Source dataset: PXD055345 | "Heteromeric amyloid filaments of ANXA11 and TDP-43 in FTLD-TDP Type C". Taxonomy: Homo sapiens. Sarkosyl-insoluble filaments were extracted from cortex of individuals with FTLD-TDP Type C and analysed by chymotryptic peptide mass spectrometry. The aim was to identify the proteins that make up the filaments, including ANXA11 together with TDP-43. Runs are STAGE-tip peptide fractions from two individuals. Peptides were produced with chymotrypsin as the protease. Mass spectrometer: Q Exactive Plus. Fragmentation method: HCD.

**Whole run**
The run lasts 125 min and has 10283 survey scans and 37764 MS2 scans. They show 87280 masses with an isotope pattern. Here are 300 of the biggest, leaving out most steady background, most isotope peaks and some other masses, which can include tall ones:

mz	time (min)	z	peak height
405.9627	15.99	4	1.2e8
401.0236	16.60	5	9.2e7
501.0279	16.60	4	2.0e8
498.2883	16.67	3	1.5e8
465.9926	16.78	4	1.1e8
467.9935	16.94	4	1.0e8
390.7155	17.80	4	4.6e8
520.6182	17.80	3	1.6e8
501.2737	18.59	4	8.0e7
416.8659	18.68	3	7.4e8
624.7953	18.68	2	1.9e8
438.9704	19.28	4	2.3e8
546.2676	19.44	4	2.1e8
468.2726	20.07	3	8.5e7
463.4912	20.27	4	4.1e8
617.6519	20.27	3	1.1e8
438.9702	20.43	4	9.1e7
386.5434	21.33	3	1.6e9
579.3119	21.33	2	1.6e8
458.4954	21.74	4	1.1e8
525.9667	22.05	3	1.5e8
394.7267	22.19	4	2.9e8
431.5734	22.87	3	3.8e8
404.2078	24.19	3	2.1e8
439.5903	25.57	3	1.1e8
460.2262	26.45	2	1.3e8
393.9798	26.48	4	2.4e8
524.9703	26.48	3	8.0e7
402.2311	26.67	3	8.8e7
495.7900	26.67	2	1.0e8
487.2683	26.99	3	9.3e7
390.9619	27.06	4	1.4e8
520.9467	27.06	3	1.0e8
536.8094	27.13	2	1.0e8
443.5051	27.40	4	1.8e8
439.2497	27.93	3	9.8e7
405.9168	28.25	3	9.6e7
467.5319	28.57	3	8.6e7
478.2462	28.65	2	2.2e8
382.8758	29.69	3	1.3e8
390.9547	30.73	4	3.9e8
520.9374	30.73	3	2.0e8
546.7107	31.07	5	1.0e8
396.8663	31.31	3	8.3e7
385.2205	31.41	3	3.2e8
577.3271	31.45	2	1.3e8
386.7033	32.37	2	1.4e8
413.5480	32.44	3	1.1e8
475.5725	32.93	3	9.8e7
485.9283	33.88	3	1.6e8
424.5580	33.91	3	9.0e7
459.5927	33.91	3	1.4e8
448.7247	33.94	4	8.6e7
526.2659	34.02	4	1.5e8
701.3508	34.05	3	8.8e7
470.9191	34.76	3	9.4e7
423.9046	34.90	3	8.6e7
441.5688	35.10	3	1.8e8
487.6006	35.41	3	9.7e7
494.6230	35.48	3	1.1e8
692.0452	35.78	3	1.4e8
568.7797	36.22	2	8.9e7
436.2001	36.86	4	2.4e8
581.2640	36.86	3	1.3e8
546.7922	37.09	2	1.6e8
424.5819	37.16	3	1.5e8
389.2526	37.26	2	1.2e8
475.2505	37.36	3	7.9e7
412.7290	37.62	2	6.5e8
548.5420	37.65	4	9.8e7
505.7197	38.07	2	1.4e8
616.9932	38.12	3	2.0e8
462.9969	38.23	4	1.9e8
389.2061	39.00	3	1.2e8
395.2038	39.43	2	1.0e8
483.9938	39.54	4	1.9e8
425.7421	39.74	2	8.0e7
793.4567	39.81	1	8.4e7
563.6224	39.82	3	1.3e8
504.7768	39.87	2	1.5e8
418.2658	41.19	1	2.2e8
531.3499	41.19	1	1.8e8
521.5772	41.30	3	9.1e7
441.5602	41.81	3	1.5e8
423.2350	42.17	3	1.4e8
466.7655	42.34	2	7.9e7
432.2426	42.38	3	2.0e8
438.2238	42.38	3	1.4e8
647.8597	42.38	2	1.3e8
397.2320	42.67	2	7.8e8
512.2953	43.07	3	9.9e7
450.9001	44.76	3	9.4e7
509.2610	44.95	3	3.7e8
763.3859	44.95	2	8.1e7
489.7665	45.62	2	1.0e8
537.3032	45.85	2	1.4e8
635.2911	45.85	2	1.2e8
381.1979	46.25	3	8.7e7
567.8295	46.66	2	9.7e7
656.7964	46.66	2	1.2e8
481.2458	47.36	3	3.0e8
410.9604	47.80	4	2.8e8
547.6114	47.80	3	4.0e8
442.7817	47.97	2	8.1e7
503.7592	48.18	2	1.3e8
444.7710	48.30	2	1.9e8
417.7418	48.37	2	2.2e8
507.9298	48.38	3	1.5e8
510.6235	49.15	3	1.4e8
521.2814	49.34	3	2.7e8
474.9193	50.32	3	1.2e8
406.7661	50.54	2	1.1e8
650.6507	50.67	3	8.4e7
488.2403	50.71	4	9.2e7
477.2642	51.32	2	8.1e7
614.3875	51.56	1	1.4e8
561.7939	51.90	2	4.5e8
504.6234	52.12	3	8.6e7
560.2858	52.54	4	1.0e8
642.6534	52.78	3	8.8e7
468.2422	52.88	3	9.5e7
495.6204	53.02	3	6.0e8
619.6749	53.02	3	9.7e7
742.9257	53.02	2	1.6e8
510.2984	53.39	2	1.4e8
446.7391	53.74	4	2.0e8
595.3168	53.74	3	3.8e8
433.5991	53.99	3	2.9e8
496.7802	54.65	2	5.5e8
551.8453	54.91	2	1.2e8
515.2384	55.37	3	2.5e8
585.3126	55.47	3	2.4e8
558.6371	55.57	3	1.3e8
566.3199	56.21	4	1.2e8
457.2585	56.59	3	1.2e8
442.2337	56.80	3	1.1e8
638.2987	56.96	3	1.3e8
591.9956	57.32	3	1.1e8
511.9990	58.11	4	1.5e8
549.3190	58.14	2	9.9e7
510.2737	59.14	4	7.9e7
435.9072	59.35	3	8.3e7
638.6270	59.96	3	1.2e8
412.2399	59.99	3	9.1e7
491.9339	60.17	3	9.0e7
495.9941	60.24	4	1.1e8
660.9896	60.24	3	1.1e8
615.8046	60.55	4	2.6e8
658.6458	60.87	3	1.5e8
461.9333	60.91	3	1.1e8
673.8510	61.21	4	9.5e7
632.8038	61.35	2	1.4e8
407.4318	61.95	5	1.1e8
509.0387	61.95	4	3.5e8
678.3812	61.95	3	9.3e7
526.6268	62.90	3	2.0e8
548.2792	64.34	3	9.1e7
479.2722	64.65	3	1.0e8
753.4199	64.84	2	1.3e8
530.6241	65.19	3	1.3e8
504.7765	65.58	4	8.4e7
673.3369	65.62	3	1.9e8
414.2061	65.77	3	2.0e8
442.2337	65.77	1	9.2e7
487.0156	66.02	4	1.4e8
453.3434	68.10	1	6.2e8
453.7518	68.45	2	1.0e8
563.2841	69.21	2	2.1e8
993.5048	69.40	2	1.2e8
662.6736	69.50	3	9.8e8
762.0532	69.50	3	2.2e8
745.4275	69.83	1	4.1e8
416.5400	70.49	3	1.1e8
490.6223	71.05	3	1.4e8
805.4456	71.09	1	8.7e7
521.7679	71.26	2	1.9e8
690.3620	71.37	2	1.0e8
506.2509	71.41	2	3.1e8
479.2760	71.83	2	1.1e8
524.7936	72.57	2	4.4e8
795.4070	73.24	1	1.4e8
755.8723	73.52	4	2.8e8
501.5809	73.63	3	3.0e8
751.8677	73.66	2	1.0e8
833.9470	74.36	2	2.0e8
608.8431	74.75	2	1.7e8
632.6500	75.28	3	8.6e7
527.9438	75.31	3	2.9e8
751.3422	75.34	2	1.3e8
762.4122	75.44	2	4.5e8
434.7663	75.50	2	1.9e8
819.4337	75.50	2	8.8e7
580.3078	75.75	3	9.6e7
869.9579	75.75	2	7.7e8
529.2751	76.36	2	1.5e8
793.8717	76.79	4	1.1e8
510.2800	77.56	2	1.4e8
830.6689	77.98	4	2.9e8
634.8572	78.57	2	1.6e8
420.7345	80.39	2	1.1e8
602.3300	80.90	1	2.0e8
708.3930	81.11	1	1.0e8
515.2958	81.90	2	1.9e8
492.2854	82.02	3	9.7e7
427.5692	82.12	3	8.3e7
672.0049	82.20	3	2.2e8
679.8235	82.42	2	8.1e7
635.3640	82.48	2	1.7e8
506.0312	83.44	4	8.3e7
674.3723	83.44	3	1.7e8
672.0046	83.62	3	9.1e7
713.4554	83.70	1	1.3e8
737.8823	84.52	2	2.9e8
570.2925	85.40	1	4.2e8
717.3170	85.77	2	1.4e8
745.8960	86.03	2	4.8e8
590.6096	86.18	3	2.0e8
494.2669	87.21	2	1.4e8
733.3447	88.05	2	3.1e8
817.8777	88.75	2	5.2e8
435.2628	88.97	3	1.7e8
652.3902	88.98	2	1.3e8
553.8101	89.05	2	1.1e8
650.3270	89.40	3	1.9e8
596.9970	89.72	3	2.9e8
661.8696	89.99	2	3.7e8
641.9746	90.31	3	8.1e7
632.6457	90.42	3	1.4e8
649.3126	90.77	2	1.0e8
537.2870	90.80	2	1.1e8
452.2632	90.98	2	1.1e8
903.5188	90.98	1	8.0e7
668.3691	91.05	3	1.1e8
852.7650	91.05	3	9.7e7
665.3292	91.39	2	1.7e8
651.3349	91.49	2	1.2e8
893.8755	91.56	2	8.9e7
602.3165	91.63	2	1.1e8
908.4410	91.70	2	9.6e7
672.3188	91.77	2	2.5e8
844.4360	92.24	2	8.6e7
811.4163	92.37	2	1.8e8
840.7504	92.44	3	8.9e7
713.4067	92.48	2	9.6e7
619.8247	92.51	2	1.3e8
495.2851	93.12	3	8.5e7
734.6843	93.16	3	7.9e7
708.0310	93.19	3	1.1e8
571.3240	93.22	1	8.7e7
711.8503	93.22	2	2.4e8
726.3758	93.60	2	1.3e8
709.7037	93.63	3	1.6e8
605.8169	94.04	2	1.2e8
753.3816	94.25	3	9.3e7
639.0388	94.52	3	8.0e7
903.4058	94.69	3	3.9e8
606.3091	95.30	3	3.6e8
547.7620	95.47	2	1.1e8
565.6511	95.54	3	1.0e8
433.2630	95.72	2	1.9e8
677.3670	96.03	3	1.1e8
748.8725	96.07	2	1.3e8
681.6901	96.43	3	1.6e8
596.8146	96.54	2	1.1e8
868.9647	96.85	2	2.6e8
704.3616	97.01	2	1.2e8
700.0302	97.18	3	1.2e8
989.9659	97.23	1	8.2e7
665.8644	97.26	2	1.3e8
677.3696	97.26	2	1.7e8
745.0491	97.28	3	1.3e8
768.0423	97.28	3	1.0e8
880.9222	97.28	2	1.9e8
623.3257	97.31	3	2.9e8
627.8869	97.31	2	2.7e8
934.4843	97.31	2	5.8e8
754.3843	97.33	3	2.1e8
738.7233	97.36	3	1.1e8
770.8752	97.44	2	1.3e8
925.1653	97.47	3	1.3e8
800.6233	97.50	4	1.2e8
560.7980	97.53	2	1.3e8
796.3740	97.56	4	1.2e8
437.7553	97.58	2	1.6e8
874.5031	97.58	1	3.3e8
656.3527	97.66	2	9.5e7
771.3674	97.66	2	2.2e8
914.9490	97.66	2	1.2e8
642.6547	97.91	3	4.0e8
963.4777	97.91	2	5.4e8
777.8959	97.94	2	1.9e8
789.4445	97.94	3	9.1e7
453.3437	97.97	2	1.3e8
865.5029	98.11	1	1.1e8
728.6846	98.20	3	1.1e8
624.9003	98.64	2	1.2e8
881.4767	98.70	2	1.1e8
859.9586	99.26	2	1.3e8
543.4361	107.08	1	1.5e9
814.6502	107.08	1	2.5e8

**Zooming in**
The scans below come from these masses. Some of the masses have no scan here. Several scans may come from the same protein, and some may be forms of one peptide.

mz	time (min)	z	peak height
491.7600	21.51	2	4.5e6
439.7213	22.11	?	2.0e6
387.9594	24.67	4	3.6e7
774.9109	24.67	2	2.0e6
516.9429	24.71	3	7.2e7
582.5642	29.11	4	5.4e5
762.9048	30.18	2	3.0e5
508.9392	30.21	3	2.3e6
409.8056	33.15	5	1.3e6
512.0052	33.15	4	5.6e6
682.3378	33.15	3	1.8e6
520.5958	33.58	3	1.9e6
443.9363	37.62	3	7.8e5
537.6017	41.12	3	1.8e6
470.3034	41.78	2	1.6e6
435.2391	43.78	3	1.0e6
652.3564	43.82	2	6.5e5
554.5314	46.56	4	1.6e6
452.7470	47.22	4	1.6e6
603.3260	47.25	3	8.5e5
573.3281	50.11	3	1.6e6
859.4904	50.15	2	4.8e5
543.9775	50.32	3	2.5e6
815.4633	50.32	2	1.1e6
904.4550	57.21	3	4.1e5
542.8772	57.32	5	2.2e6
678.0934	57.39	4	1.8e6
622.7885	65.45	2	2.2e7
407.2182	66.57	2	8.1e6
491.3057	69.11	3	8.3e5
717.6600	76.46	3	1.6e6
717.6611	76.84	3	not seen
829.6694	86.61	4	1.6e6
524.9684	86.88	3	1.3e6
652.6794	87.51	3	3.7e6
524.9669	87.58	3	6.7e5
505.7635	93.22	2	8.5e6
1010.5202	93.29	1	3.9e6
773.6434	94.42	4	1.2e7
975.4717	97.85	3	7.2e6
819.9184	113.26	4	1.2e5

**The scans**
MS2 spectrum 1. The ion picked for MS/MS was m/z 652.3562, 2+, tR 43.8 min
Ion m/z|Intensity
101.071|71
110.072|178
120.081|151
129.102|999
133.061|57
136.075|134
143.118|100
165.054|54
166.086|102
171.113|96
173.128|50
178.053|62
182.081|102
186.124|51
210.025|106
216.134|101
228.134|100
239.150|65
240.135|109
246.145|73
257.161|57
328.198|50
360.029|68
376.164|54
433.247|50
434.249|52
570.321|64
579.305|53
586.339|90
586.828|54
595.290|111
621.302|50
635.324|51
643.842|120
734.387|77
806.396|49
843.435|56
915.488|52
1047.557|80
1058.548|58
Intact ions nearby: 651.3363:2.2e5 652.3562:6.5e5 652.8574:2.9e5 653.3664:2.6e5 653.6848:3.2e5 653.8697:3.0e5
Fragment matches: [(101.071, "imm(Q)"), (133.061, "y1"), (228.134, "y2-H2O"), (239.150, "b2-H2O"), (240.135, "b2-NH3"), (246.145, "y2"), (257.161, "b2"), (328.198, "b3"), (376.164, "int(C(+57.02)SK)"), (570.321, "b5"), (579.305, "y10-H2O^2"), (621.302, "y5"), (643.842, "precursor-NH3^2"), (734.387, "y6"), (843.435, "b7"), (1047.557, "y9")]
Assignment: KQALEIC(+57.02)SKLN - very high

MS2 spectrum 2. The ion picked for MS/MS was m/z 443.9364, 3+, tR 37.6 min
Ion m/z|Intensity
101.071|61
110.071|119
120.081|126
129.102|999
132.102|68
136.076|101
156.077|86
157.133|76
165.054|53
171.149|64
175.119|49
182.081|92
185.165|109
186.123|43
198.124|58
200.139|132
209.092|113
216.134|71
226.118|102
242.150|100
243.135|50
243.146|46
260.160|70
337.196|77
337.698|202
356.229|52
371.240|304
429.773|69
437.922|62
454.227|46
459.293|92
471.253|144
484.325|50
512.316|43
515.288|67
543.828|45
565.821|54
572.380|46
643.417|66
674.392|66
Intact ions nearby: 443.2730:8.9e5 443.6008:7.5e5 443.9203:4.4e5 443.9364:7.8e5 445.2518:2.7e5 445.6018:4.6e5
Fragment matches: [(101.071, "imm(Q)"), (132.102, "y1"), (226.118, "b2-NH3"), (242.150, "y2-H2O"), (243.135, "y2-NH3"), (243.146, "b2"), (260.160, "y2"), (356.229, "b3"), (429.773, "y8^2"), (437.922, "precursor-NH3^3"), (454.227, "b4-NH3"), (459.293, "y4"), (471.253, "b4"), (543.828, "y10^2"), (572.380, "y5"), (643.417, "y6")]
Assignment: NKLDSKAIAKQL picked at isotope +1 - very high

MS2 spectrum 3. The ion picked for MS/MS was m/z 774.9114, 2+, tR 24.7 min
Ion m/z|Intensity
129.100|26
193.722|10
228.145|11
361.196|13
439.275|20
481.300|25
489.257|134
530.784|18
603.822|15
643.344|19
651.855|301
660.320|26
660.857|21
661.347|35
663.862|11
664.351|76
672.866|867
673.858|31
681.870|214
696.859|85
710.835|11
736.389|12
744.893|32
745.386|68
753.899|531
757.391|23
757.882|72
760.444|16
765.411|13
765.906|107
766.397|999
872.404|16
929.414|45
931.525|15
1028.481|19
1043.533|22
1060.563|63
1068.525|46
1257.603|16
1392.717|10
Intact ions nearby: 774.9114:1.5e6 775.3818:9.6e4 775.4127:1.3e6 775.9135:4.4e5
Fragment matches: [(228.145, "b2"), (361.196, "y2"), (481.300, "b4"), (489.257, "y3"), (530.784, "b11^2"), (661.347, "y12^2"), (663.862, "b13-H2O^2"), (664.351, "b13-NH3^2"), (672.866, "b13^2"), (696.859, "y13^2"), (765.906, "precursor-H2O^2"), (766.397, "precursor-NH3^2"), (931.525, "b10"), (1043.533, "b11-NH3"), (1060.563, "b11"), (1068.525, "y10"), (1392.717, "y13")]
Assignment: RAPRPAPGGAEQRW - very high

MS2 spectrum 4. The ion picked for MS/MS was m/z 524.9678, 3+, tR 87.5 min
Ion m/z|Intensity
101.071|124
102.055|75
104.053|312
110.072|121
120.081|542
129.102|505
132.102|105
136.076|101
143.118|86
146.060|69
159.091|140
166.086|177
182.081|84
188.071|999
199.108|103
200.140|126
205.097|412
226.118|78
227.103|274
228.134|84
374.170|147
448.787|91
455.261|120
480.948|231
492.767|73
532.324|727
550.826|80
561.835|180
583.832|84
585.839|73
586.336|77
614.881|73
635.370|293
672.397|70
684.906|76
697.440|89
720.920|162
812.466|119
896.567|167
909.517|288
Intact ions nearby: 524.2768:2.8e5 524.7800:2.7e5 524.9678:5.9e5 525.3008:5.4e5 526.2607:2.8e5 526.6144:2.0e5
Fragment matches: [(102.055, "imm(E)"), (120.081, "b2-NH3^2"), (159.091, "imm(W)"), (205.097, "y1"), (374.170, "int(PEF)"), (448.787, "b8^2"), (561.835, "b10^2"), (635.370, "b11^2"), (684.906, "b12^2"), (896.567, "b8")]
Assignment: RVKDKVAVPEFVW - high

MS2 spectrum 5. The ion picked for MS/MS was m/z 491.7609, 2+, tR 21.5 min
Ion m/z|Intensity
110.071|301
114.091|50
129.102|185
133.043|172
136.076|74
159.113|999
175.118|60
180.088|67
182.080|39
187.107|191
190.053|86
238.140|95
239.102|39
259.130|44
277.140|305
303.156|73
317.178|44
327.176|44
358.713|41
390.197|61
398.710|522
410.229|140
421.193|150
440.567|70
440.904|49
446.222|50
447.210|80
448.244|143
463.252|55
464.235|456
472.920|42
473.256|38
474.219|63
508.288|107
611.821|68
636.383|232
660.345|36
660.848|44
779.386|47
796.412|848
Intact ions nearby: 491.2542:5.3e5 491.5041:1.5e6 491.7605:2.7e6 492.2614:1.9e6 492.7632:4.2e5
Fragment matches: [(133.043, "imm(C(cam))"), (136.076, "imm(Y)"), (159.113, "a2"), (182.080, "y1"), (187.107, "b2"), (239.102, "y2"), (390.197, "y6-NH3^2"), (398.710, "y6^2"), (448.244, "y7^2"), (508.288, "y4"), (636.383, "y5"), (779.386, "y6-NH3"), (796.412, "y6")]
Assignment: SVC(+57.02)KRIGY - very high

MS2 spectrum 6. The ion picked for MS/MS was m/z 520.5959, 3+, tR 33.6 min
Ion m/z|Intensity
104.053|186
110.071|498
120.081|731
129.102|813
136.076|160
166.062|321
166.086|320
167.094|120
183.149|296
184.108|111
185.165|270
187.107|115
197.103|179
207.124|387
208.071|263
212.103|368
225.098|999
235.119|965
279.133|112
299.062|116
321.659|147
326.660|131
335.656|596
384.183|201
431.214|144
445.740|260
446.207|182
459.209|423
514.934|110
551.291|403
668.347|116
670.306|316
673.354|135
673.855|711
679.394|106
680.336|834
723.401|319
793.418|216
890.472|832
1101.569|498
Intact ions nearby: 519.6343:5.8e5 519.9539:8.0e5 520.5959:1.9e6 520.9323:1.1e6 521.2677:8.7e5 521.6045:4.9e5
Fragment matches: [(110.071, "imm(H)"), (136.076, "imm(Y)"), (184.108, "int(PN-CO)"), (197.103, "a2"), (207.124, "int(HP-CO)"), (212.103, "int(PN)"), (225.098, "b2"), (235.119, "int(HP)"), (335.656, "b6^2"), (384.183, "b7^2"), (431.214, "a4"), (445.740, "y7^2"), (459.209, "b4"), (551.291, "y4"), (668.347, "y11^2"), (670.306, "b6"), (680.336, "y5"), (793.418, "y6"), (890.472, "y7"), (1101.569, "y9")]
Assignment: SHPHPNPIEVRNY - very high

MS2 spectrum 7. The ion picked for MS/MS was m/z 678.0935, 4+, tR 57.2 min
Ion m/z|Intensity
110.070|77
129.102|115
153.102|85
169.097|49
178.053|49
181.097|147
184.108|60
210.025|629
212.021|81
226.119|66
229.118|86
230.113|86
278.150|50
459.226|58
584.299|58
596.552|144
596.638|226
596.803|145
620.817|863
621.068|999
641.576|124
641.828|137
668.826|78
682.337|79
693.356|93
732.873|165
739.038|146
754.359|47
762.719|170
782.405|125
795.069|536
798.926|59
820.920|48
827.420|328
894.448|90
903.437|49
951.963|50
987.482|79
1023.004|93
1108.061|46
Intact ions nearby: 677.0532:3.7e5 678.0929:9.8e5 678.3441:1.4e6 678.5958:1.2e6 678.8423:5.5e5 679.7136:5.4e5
Fragment matches: [(110.070, "imm(H)"), (226.119, "y3^2"), (230.113, "b3"), (596.638, "y15^3"), (620.817, "y23^4"), (621.068, "y23^4 iso1"), (668.826, "y11^2"), (682.337, "y18^3"), (732.873, "y12^2"), (739.038, "y20^3"), (762.719, "y21^3"), (782.405, "y13^2"), (795.069, "y22^3"), (827.420, "y23^3"), (894.448, "y15^2"), (951.963, "y16^2"), (987.482, "y17^2"), (1023.004, "y18^2"), (1108.061, "y20^2")]
Assignment: AGTPPAGLAADSHVKIC(+57.02)QRAEGAERF - high

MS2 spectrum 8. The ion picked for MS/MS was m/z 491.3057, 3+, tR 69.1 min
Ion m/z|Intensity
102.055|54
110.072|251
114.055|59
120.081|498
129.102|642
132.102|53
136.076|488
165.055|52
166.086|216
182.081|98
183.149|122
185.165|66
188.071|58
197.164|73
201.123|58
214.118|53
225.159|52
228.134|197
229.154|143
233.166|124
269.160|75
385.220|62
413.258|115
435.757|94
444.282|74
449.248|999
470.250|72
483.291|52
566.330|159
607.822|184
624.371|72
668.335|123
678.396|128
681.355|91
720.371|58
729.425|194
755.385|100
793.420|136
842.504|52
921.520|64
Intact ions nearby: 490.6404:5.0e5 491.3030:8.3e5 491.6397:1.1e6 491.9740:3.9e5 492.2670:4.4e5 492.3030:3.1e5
Fragment matches: [(136.076, "imm(Y)"), (182.081, "y1"), (225.159, "b2-NH3"), (566.330, "y9^2"), (678.396, "y5"), (793.420, "y6"), (921.520, "y7")]
Assignment: KIVPIKDIRNLY - high

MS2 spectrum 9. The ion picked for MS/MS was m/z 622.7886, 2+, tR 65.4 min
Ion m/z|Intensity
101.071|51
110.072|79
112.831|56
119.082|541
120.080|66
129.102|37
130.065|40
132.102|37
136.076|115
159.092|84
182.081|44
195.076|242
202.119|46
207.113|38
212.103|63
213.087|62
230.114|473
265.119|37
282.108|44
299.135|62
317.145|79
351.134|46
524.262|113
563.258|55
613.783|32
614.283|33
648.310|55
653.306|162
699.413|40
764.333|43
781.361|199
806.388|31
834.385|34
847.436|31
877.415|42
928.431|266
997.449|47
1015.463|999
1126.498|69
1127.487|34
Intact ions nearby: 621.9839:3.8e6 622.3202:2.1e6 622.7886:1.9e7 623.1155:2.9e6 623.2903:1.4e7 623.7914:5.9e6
Fragment matches: [(101.071, "imm(Q)"), (120.080, "imm(F)"), (136.076, "imm(Y)"), (159.092, "imm(W)"), (182.081, "y1"), (202.119, "a2"), (212.103, "b2-H2O"), (213.087, "b2-NH3"), (230.114, "b2"), (299.135, "b3-H2O"), (317.145, "b3"), (524.262, "y3"), (563.258, "y8-H2O^2"), (613.783, "precursor-H2O^2"), (614.283, "precursor-H2O^2 iso1"), (653.306, "y4"), (764.333, "y5-NH3"), (781.361, "y5"), (877.415, "b7"), (928.431, "y6"), (997.449, "y7-H2O"), (1015.463, "y7"), (1126.498, "y8-NH3")]
Assignment: TQSFQERWY - very high

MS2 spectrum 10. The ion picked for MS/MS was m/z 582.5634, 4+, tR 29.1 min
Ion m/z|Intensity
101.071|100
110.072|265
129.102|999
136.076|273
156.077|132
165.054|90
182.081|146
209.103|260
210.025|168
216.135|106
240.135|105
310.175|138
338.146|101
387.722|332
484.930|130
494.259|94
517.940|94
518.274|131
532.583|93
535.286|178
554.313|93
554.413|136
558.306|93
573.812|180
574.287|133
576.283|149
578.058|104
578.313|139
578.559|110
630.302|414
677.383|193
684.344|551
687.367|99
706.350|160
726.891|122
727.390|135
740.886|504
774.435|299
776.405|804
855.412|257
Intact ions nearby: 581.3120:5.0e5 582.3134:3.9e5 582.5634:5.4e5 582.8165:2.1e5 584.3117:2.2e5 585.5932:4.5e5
Fragment matches: [(101.071, "imm(Q)"), (110.072, "imm(H)"), (209.103, "b2"), (216.135, "int(SK)"), (338.146, "b3"), (387.722, "y7^2"), (494.259, "b13^3"), (517.940, "b14^3"), (518.274, "b14^3 iso1"), (677.383, "y6"), (684.344, "b12^2"), (740.886, "b13^2"), (774.435, "y7"), (776.405, "b14^2")]
Assignment: AHEKKC(+57.02)ISRGEALAPTTQSKL picked at isotope +2 - high

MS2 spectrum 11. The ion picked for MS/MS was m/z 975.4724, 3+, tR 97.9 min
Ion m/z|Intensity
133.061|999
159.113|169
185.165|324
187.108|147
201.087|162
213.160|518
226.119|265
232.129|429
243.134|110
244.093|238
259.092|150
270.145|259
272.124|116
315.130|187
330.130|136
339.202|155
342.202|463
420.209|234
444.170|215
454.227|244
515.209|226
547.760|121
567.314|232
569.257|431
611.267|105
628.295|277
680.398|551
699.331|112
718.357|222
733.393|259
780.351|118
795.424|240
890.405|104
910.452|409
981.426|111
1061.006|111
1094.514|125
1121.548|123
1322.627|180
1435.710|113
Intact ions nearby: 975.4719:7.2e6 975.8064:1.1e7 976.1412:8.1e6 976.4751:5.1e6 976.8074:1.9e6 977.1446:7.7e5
Fragment matches: [(133.061, "y1"), (159.113, "int(SV-CO)"), (185.165, "a2"), (187.108, "int(SV)"), (201.087, "int(EA)"), (213.160, "b2"), (226.119, "int(PQ)"), (232.129, "y2"), (243.134, "int(LE)"), (244.093, "int(NE)"), (259.092, "int(EE)"), (272.124, "int(AEA)"), (315.130, "int(NEA)"), (330.130, "int(EEA)"), (339.202, "int(PQI)"), (342.202, "b3"), (420.209, "y4"), (444.170, "int(NEAE)"), (454.227, "int(VEPQ)"), (567.314, "b5"), (569.257, "int(PQIDD)"), (680.398, "b6"), (795.424, "b7"), (910.452, "b8"), (1121.548, "b10"), (1322.627, "b12"), (1435.710, "b13")]
Assignment: LVEPQIDDPNSNLEEAINEAEAITSVN - high

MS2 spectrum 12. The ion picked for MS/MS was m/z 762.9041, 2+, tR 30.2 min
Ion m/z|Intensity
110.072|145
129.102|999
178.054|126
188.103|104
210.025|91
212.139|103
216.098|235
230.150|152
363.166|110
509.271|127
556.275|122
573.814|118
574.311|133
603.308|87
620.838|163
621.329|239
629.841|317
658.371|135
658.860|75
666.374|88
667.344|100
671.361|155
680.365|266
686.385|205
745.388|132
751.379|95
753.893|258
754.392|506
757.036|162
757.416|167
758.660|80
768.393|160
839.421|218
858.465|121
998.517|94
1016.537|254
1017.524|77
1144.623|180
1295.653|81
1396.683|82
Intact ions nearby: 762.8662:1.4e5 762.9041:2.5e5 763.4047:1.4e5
Fragment matches: [(188.103, "int(NT-CO)"), (212.139, "b2-H2O"), (216.098, "int(NT)"), (230.150, "b2"), (363.166, "y3-H2O"), (509.271, "y4"), (556.275, "b5-NH3"), (620.838, "b12-H2O^2"), (621.329, "b12-NH3^2"), (629.841, "b12^2"), (667.344, "y6"), (671.361, "b13-H2O^2"), (680.365, "b13^2"), (686.385, "b6"), (753.893, "precursor-H2O^2"), (754.392, "precursor-NH3^2"), (757.416, "b7"), (768.393, "y7"), (839.421, "y8"), (858.465, "b8"), (998.517, "b10-H2O"), (1016.537, "b10"), (1144.623, "b11"), (1295.653, "y12"), (1396.683, "y13")]
Assignment: KTTQNIATGTKNTF - very high

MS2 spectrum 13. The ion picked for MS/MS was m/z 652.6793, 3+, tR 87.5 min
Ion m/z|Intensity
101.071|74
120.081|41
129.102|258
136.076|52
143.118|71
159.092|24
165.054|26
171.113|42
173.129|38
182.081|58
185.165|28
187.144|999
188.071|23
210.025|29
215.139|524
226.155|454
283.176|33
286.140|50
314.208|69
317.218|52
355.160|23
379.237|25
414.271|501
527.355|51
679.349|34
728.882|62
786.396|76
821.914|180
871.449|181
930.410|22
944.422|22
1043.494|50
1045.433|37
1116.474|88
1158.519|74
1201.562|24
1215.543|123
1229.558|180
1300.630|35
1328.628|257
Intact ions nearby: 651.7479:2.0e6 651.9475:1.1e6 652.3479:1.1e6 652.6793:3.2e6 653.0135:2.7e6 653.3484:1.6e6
Fragment matches: [(171.113, "y2-H2O"), (187.144, "a2"), (215.139, "b2"), (226.155, "int(PK)"), (283.176, "int(PKG)"), (286.140, "int(VAD)"), (314.208, "b3"), (317.218, "y3"), (414.271, "y4"), (527.355, "y5"), (679.349, "y12^2"), (728.882, "y13^2"), (786.396, "y14^2"), (821.914, "y15^2"), (871.449, "y16^2"), (1300.630, "b12")]
Assignment: TLVADVNADRNMEIPKGL - very high

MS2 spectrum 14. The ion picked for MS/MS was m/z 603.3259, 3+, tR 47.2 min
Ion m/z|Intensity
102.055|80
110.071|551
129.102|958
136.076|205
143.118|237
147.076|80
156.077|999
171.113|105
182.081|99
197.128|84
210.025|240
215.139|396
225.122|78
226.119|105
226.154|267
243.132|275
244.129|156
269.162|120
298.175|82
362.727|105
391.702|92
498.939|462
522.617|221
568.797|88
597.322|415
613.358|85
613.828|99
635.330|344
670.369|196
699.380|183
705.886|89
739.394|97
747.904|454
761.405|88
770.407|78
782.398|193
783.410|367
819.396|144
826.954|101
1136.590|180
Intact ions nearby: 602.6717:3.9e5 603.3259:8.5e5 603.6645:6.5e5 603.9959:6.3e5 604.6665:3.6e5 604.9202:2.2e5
Fragment matches: [(102.055, "a1"), (110.071, "imm(H)"), (156.077, "y1"), (215.139, "a2"), (225.122, "b2-H2O"), (226.154, "int(PK)"), (243.132, "b2"), (269.162, "y2"), (362.727, "y6^2"), (498.939, "y14^3"), (522.617, "y15^3"), (597.322, "precursor-H2O^3"), (635.330, "y12^2"), (699.380, "y13^2"), (739.394, "y14-NH3^2"), (747.904, "y14^2"), (761.405, "b15-H2O^2"), (770.407, "b15^2"), (783.410, "y15^2"), (826.954, "b16^2")]
Assignment: ELAPKSGNTGELRSVIH - high

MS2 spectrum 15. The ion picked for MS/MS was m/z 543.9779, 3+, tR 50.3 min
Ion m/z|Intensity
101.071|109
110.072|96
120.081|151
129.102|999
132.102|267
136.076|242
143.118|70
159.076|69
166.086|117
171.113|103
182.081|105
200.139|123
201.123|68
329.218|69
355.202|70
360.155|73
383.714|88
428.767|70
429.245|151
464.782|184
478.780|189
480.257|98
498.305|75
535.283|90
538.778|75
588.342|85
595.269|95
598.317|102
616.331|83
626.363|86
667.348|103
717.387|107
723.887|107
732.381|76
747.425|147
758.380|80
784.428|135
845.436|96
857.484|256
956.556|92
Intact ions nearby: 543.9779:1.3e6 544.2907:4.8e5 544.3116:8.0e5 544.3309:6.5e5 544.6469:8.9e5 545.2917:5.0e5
Fragment matches: [(101.071, "imm(Q)"), (132.102, "y1"), (143.118, "a2"), (171.113, "b2"), (355.202, "b8-H2O^2"), (383.714, "b9-H2O^2"), (498.305, "b6"), (626.363, "b7"), (747.425, "y7"), (784.428, "b9")]
Assignment: VAKGAAQTGVDTAKTVL - high

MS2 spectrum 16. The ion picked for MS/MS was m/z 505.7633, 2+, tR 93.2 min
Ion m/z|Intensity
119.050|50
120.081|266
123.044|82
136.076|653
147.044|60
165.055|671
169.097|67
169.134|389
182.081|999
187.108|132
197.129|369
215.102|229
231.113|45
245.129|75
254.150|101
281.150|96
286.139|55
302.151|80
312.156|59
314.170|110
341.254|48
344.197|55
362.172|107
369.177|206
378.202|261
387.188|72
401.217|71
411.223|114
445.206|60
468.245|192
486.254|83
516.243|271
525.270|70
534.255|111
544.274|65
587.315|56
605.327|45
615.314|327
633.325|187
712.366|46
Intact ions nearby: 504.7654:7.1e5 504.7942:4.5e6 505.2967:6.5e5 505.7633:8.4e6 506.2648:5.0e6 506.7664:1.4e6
Fragment matches: [(120.081, "imm(F)"), (136.076, "imm(Y)"), (169.134, "int(PV-CO)"), (182.081, "y1"), (187.108, "a2"), (197.129, "int(PV)"), (215.102, "b2"), (245.129, "int(FP)"), (281.150, "y2"), (286.139, "int(DVA)"), (314.170, "b3"), (344.197, "int(FPV)"), (378.202, "y3"), (387.188, "int(DVAT)"), (468.245, "b5-H2O"), (486.254, "b5"), (525.270, "y4"), (605.327, "a6"), (615.314, "b6-H2O"), (633.325, "b6"), (712.366, "b7-H2O")]
Assignment: VDVATFPVY - very high

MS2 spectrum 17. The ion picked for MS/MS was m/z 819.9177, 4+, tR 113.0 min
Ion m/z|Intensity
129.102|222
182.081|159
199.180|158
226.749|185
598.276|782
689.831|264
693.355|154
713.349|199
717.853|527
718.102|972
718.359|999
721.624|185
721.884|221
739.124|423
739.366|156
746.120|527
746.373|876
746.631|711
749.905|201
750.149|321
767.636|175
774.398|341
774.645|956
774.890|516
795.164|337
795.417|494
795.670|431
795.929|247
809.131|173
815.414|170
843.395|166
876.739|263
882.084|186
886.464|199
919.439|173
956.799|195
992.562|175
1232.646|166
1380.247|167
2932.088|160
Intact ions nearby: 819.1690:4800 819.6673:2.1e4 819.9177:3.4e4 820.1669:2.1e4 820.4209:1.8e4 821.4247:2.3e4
Fragment matches: -
Assignment: not identified

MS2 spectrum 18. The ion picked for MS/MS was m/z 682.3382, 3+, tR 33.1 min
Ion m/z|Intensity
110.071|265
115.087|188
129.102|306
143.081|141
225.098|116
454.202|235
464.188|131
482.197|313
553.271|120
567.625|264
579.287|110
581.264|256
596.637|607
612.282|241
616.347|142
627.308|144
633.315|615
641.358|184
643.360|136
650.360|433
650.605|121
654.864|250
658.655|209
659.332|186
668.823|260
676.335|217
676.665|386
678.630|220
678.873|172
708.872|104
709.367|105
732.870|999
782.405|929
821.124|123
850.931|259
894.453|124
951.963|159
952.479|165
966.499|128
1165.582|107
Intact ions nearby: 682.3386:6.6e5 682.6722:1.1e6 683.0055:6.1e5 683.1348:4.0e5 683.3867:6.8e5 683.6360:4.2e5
Relative to scan 7, this peptide measures about 664.35 Da lighter. The peaks in common include scan 7's y11^2, y12^2, y13^2, y15^2, y15^3 and y16^2.
Fragment matches: [(110.071, "imm(H)"), (115.087, "a2"), (143.081, "b2"), (225.098, "int(SH)"), (454.202, "a5"), (464.188, "b5-H2O"), (482.197, "b5"), (553.271, "a6"), (579.287, "y5"), (581.264, "b6"), (596.637, "y15^3"), (612.282, "y10^2"), (658.655, "y17^3"), (668.823, "y11^2"), (676.335, "precursor-H2O^3"), (676.665, "precursor-NH3^3"), (709.367, "b7"), (732.870, "y12^2"), (782.405, "y13^2"), (850.931, "y14^2"), (894.453, "y15^2"), (951.963, "y16^2")]
Assignment: AADSHVKIC(+57.02)QRAEGAERF - high

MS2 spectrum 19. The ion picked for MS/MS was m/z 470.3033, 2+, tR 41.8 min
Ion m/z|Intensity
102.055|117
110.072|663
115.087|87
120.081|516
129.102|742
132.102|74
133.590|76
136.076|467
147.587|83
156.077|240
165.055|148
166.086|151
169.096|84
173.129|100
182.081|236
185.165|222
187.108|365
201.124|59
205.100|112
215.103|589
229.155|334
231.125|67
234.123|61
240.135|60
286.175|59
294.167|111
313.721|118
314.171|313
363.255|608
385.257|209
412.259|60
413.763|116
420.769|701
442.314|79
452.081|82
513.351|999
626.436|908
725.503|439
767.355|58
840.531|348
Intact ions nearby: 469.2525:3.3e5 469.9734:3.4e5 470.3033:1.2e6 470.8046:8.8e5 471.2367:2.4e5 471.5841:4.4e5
Fragment matches: [(132.102, "y1"), (187.108, "a2"), (215.103, "b2"), (229.155, "y2"), (286.175, "a3"), (313.721, "y5^2"), (314.171, "b3"), (363.255, "y6^2"), (385.257, "y3"), (412.259, "y7-NH3^2"), (420.769, "y7^2"), (513.351, "y4"), (626.436, "y5"), (725.503, "y6"), (840.531, "y7")]
Assignment: VDVIKRPL - very high

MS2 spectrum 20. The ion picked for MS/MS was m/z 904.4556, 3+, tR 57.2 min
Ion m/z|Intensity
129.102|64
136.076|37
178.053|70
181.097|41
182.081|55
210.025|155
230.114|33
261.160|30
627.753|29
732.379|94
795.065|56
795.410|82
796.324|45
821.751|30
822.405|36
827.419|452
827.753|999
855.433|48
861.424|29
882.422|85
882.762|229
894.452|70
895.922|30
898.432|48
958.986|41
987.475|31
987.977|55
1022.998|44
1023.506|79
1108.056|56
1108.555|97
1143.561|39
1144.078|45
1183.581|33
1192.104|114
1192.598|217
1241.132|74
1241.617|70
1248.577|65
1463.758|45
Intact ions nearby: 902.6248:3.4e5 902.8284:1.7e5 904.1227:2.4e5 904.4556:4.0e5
Fragment matches: [(230.114, "b3"), (827.419, "y23^3"), (827.753, "y23^3 iso1"), (894.452, "y15^2"), (987.475, "y17^2"), (987.977, "y17^2 iso1"), (1022.998, "y18^2"), (1023.506, "y18^2 iso1"), (1108.056, "y20^2"), (1108.555, "y20^2 iso1"), (1143.561, "y21^2"), (1183.581, "y22-NH3^2"), (1192.104, "y22^2"), (1192.598, "y22^2 iso1")]
Assignment: AGTPPAGLAADSHVKIC(+57.02)QRAEGAERF picked at isotope +2 - high

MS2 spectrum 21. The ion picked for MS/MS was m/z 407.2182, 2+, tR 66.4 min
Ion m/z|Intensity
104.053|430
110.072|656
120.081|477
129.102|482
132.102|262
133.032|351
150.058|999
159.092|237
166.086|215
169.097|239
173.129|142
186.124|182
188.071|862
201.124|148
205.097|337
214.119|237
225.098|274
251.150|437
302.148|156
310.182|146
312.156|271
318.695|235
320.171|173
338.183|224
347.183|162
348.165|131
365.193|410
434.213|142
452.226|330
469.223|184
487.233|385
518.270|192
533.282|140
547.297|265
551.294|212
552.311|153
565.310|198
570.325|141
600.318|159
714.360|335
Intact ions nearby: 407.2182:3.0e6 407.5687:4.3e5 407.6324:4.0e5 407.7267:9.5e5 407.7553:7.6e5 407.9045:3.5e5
Fragment matches: [(104.053, "imm(M)"), (110.072, "imm(H)"), (150.058, "y1"), (186.124, "a2"), (214.119, "b2"), (320.171, "int(LHS-H2O)"), (338.183, "int(LHS)"), (365.193, "int(NLH)"), (452.226, "int(NLHS)"), (469.223, "y4-H2O"), (487.233, "y4"), (533.282, "b5-H2O"), (551.294, "b5"), (600.318, "y5"), (714.360, "y6")]
Assignment: VNLHSLM - very high

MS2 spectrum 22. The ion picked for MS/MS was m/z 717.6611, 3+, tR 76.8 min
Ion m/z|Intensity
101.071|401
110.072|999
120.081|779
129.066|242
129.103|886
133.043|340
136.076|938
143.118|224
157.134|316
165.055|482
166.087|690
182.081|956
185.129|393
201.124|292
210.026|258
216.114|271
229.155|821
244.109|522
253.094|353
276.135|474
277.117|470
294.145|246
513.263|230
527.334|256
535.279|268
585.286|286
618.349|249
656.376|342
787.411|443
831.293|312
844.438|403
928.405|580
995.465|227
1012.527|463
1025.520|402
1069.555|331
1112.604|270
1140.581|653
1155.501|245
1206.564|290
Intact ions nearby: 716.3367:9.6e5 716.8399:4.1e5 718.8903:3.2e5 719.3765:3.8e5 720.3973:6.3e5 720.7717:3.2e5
Fragment matches: [(101.071, "imm(Q)"), (110.072, "imm(H)"), (133.043, "imm(C(cam))"), (136.076, "imm(Y)"), (182.081, "y1"), (513.263, "b9^2"), (928.405, "b17^2"), (1025.520, "b9")]
Assignment: HSLMDRALTPQC(+57.02)GSGEDLY picked at isotope +1 - low

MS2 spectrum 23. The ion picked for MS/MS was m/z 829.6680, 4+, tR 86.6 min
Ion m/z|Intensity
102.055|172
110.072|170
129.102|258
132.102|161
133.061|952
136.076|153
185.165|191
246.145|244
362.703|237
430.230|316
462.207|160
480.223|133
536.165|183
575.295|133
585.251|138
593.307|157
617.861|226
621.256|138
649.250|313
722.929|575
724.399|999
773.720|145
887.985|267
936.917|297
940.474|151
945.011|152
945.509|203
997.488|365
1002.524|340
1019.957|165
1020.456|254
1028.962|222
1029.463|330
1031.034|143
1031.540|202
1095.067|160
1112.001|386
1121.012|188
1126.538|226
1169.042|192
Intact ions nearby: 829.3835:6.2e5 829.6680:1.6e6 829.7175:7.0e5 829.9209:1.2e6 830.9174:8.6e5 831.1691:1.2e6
Fragment matches: [(102.055, "imm(E)"), (110.072, "imm(H)"), (132.102, "y1"), (362.703, "y7^2"), (480.223, "int(PGSHT)"), (593.307, "int(PGSHTI)"), (617.861, "b12^2"), (722.929, "b14^2"), (724.399, "y7"), (887.985, "b17^2"), (940.474, "y9"), (945.011, "b19^2"), (945.509, "b19^2 iso1"), (997.488, "y10"), (1002.524, "b20^2"), (1031.034, "b21^2"), (1031.540, "b21^2 iso1"), (1095.067, "b22^2"), (1126.538, "y11")]
Assignment: KTEIIGGVVVHTPISQN(+0.98)GGDGQEGSEPGSHTIL picked at isotope +1 - high

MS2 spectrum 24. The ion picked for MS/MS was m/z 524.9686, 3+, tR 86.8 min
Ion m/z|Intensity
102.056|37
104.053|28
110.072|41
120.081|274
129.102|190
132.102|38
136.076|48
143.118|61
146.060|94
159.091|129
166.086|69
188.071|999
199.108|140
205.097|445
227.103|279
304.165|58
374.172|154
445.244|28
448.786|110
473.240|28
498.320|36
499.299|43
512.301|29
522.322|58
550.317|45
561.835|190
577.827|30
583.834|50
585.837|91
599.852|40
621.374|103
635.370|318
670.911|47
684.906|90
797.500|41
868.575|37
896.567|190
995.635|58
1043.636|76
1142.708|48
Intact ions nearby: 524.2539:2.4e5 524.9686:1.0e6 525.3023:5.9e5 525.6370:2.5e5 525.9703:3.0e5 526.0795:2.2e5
The same precursor as scan 4. The peaks in common include that scan's b8, b8^2, b10^2, b11^2, b12^2 and y1.
Fragment matches: [(102.056, "imm(E)"), (120.081, "b2-NH3^2"), (159.091, "imm(W)"), (205.097, "y1"), (304.165, "y2"), (374.172, "int(PEF)"), (448.786, "b8^2"), (473.240, "int(VPEF)"), (499.299, "b4"), (561.835, "b10^2"), (635.370, "b11^2"), (684.906, "b12^2"), (797.500, "b7"), (868.575, "a8"), (896.567, "b8")]
Assignment: RVKDKVAVPEFVW - very high

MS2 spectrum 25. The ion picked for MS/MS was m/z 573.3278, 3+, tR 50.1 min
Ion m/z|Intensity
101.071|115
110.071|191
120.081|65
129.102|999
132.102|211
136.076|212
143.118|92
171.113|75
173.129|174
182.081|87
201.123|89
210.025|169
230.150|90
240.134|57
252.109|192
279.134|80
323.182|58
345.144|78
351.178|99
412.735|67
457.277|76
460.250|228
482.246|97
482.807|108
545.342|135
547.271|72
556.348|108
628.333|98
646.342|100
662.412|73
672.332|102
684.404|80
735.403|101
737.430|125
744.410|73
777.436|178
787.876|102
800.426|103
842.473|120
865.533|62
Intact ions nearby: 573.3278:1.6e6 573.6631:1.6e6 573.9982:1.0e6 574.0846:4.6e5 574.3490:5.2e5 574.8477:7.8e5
Fragment matches: [(101.071, "imm(Q)"), (132.102, "y1"), (143.118, "a2"), (171.113, "b2"), (412.735, "b9-H2O^2"), (457.277, "b5"), (556.348, "b6"), (662.412, "y6"), (684.404, "b7"), (735.403, "b15-H2O^2"), (744.410, "b15^2"), (777.436, "y7"), (842.473, "b9")]
Assignment: VAKGTVQTGVDTTKTVL - very high

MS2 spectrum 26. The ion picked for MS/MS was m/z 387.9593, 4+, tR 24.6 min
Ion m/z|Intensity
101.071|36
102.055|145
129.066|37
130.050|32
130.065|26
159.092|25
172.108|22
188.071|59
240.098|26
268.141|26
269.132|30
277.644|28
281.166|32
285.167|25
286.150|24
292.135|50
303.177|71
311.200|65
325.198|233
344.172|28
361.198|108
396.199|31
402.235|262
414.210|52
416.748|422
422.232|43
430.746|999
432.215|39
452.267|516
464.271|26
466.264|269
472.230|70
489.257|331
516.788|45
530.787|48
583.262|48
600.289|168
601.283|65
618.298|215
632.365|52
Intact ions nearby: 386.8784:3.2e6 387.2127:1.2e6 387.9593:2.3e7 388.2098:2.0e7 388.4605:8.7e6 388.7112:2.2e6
Same neutral mass as scan 3, at another charge and at about the same time. Shared peaks include that scan's b11^2, y2 and y3.
Fragment matches: [(101.071, "imm(Q)"), (102.055, "imm(E)"), (129.066, "int(GA)"), (159.092, "imm(W)"), (281.166, "b5-NH3^2"), (285.167, "int(QR)"), (325.198, "b3"), (344.172, "y2-NH3"), (361.198, "y2"), (396.199, "int(EQR-H2O)"), (402.235, "b8^2"), (414.210, "int(EQR)"), (422.232, "b9-NH3^2"), (430.746, "b9^2"), (464.271, "b4-NH3"), (466.264, "b10^2"), (472.230, "y3-NH3"), (489.257, "y3"), (530.787, "b11^2"), (600.289, "y4-H2O"), (618.298, "y4"), (632.365, "b6-NH3")]
Assignment: RAPRPAPGGAEQRW - high

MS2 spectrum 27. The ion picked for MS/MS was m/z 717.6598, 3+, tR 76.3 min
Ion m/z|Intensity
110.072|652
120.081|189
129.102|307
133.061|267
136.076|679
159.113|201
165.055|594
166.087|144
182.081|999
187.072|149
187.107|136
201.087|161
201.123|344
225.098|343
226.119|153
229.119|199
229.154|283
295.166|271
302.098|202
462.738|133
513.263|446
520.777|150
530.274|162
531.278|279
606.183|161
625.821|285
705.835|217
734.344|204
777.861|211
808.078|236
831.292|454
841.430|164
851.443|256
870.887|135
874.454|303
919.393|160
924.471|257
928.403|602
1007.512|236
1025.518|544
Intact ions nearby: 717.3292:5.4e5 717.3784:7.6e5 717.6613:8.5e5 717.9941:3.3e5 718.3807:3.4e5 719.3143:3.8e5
Fragment matches: [(110.072, "imm(H)"), (136.076, "imm(Y)"), (182.081, "y1"), (187.072, "int(GE)"), (201.123, "int(SL)"), (225.098, "b2"), (226.119, "int(PQ)"), (229.119, "int(DL)"), (295.166, "y2"), (302.098, "int(GED)"), (462.738, "b8^2"), (513.263, "b9^2"), (625.821, "b11^2"), (705.835, "b12^2"), (734.344, "b13^2"), (777.861, "b14^2"), (870.887, "b16^2"), (919.393, "b17-H2O^2"), (924.471, "b8"), (928.403, "b17^2"), (1007.512, "b9-H2O"), (1025.518, "b9")]
Assignment: HSLMDRALTPQC(+57.02)GSGEDLY picked at isotope +1 - very high

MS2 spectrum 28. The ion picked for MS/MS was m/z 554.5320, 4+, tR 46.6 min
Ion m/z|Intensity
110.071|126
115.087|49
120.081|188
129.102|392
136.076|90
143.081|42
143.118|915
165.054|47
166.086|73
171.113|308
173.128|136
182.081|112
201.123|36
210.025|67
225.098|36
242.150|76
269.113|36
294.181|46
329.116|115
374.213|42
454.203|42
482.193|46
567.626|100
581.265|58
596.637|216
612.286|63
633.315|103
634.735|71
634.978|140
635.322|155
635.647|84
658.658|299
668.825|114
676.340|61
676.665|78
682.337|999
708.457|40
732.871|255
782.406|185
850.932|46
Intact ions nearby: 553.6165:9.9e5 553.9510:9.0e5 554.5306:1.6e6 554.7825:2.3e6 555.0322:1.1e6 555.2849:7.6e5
Relative to scan 18, this peptide measures about 170.11 Da heavier. The peaks in common include that scan's y10^2, y11^2, y12^2, y13^2, y14^2, y15^3 and y17^3.
Fragment matches: [(110.071, "imm(H)"), (115.087, "int(AA-CO)"), (120.081, "imm(F)"), (143.081, "int(AA)"), (143.118, "a2"), (166.086, "y1"), (171.113, "b2"), (225.098, "int(SH)"), (242.150, "b3"), (567.626, "y14^3"), (596.637, "y15^3"), (612.286, "y10^2"), (634.978, "y16^3"), (658.658, "y17^3"), (668.825, "y11^2"), (682.337, "y18^3"), (732.871, "y12^2"), (782.406, "y13^2"), (850.932, "y14^2")]
Assignment: GLAADSHVKIC(+57.02)QRAEGAERF - very high

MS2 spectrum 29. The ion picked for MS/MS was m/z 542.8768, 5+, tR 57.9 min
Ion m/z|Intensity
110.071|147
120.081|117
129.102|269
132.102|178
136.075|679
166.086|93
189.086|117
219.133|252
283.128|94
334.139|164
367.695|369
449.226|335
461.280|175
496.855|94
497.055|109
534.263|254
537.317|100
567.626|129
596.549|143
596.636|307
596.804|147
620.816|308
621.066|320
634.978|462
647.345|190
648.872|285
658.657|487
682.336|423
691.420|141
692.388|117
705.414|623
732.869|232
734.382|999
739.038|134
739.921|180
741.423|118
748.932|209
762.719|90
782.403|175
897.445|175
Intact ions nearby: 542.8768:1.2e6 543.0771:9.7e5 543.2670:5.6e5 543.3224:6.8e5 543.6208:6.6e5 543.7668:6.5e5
Fragment matches: [(110.071, "imm(H)"), (120.081, "imm(F)"), (166.086, "y1"), (496.855, "y23^5"), (497.055, "y23^5 iso1"), (534.263, "b7-H2O"), (567.626, "y14^3"), (596.636, "y15^3"), (634.978, "y16^3"), (647.345, "b8-H2O"), (658.657, "y17^3"), (682.336, "y18^3"), (732.869, "y12^2"), (739.038, "y20^3"), (762.719, "y21^3"), (782.403, "y13^2")]
Assignment: AGTPPAGLAADSHVKIC(+57.02)QRAEGAERF picked at isotope +1 - high

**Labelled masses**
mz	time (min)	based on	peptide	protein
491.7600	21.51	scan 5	SVC(+57.02)KRIGY	ENDOD1
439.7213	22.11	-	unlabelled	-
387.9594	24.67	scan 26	RAPRPAPGGAEQRW	ENDOD1
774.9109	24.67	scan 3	RAPRPAPGGAEQRW	ENDOD1
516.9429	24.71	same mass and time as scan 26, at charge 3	RAPRPAPGGAEQRW	ENDOD1
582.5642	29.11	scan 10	AHEKKC(+57.02)ISRGEALAPTTQSKL picked at isotope +2	WDFY3
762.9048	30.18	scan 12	KTTQNIATGTKNTF	PLIN4
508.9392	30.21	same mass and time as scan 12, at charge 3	KTTQNIATGTKNTF	PLIN4
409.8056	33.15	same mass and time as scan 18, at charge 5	AADSHVKIC(+57.02)QRAEGAERF	ENDOD1
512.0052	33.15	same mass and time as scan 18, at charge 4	AADSHVKIC(+57.02)QRAEGAERF	ENDOD1
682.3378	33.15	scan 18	AADSHVKIC(+57.02)QRAEGAERF	ENDOD1
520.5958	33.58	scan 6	SHPHPNPIEVRNY	WDFY3
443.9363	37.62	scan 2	NKLDSKAIAKQL picked at isotope +1	WDFY3
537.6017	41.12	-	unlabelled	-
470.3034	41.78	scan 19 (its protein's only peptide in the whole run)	VDVIKRPL	SORBS1 (rests on one peptide)
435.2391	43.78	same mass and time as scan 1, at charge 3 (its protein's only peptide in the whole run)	KQALEIC(+57.02)SKLN	NUAK1 (rests on one peptide)
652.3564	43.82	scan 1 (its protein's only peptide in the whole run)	KQALEIC(+57.02)SKLN	NUAK1 (rests on one peptide)
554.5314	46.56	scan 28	GLAADSHVKIC(+57.02)QRAEGAERF	ENDOD1
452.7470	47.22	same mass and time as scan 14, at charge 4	ELAPKSGNTGELRSVIH	IFI16
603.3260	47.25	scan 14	ELAPKSGNTGELRSVIH	IFI16
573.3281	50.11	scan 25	VAKGTVQTGVDTTKTVL	PLIN4
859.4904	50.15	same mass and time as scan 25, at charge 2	VAKGTVQTGVDTTKTVL	PLIN4
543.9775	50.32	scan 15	VAKGAAQTGVDTAKTVL	PLIN4
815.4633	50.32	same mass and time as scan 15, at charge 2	VAKGAAQTGVDTAKTVL	PLIN4
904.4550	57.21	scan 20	AGTPPAGLAADSHVKIC(+57.02)QRAEGAERF picked at isotope +2	ENDOD1
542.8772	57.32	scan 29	AGTPPAGLAADSHVKIC(+57.02)QRAEGAERF picked at isotope +1	ENDOD1
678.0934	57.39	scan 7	AGTPPAGLAADSHVKIC(+57.02)QRAEGAERF	ENDOD1
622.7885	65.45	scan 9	TQSFQERWY	ENDOD1
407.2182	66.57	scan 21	VNLHSLM	ENDOD1
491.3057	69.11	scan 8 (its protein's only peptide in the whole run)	KIVPIKDIRNLY	IDE (rests on one peptide)
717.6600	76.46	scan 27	HSLMDRALTPQC(+57.02)GSGEDLY picked at isotope +1	ENDOD1
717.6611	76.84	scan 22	HSLMDRALTPQC(+57.02)GSGEDLY picked at isotope +1 (uncertain)	ENDOD1, if the peptide is right
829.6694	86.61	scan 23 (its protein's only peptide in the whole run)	KTEIIGGVVVHTPISQN(+0.98)GGDGQEGSEPGSHTIL picked at isotope +1	PLEKHA2 (rests on one peptide)
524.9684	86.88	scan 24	RVKDKVAVPEFVW	ENDOD1
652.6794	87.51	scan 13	TLVADVNADRNMEIPKGL	IFI16
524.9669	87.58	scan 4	RVKDKVAVPEFVW	ENDOD1
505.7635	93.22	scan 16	VDVATFPVY	ENDOD1
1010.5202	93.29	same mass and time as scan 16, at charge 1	VDVATFPVY	ENDOD1
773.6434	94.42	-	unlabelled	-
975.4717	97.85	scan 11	LVEPQIDDPNSNLEEAINEAEAITSVN	ENDOD1
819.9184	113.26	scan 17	unlabelled	-

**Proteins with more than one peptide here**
- Scans 2, 6 and 10: 3 peptides of WD repeat and FYVE domain-containing protein 3 (WDFY3, Q8IZQ1). These scans cover residues 1344-1355, 2253-2273 and 3365-3377 of its 3526 residues.
- Scans 3, 4, 5, 7, 9, 11, 16, 18, 20, 21, 24, 26, 27, 28 and 29: 11 peptides of Endonuclease domain-containing 1 protein (ENDOD1, O94919). These scans cover residues 40-65, 82-122, 167-197, 208-220, 435-443 and 483-490 of its 500 residues. Scan 22 may belong here too.
- Scans 12, 15 and 25: 3 peptides of Perilipin-4 (PLIN4, Q96Q06). These scans cover residues 512-528, 654-667 and 677-693 of its 1371 residues.
- Scans 13 and 14: 2 peptides of Gamma-interferon-inducible protein 16 (IFI16, Q16666). These scans cover residues 648-665 and 739-755 of its 785 residues.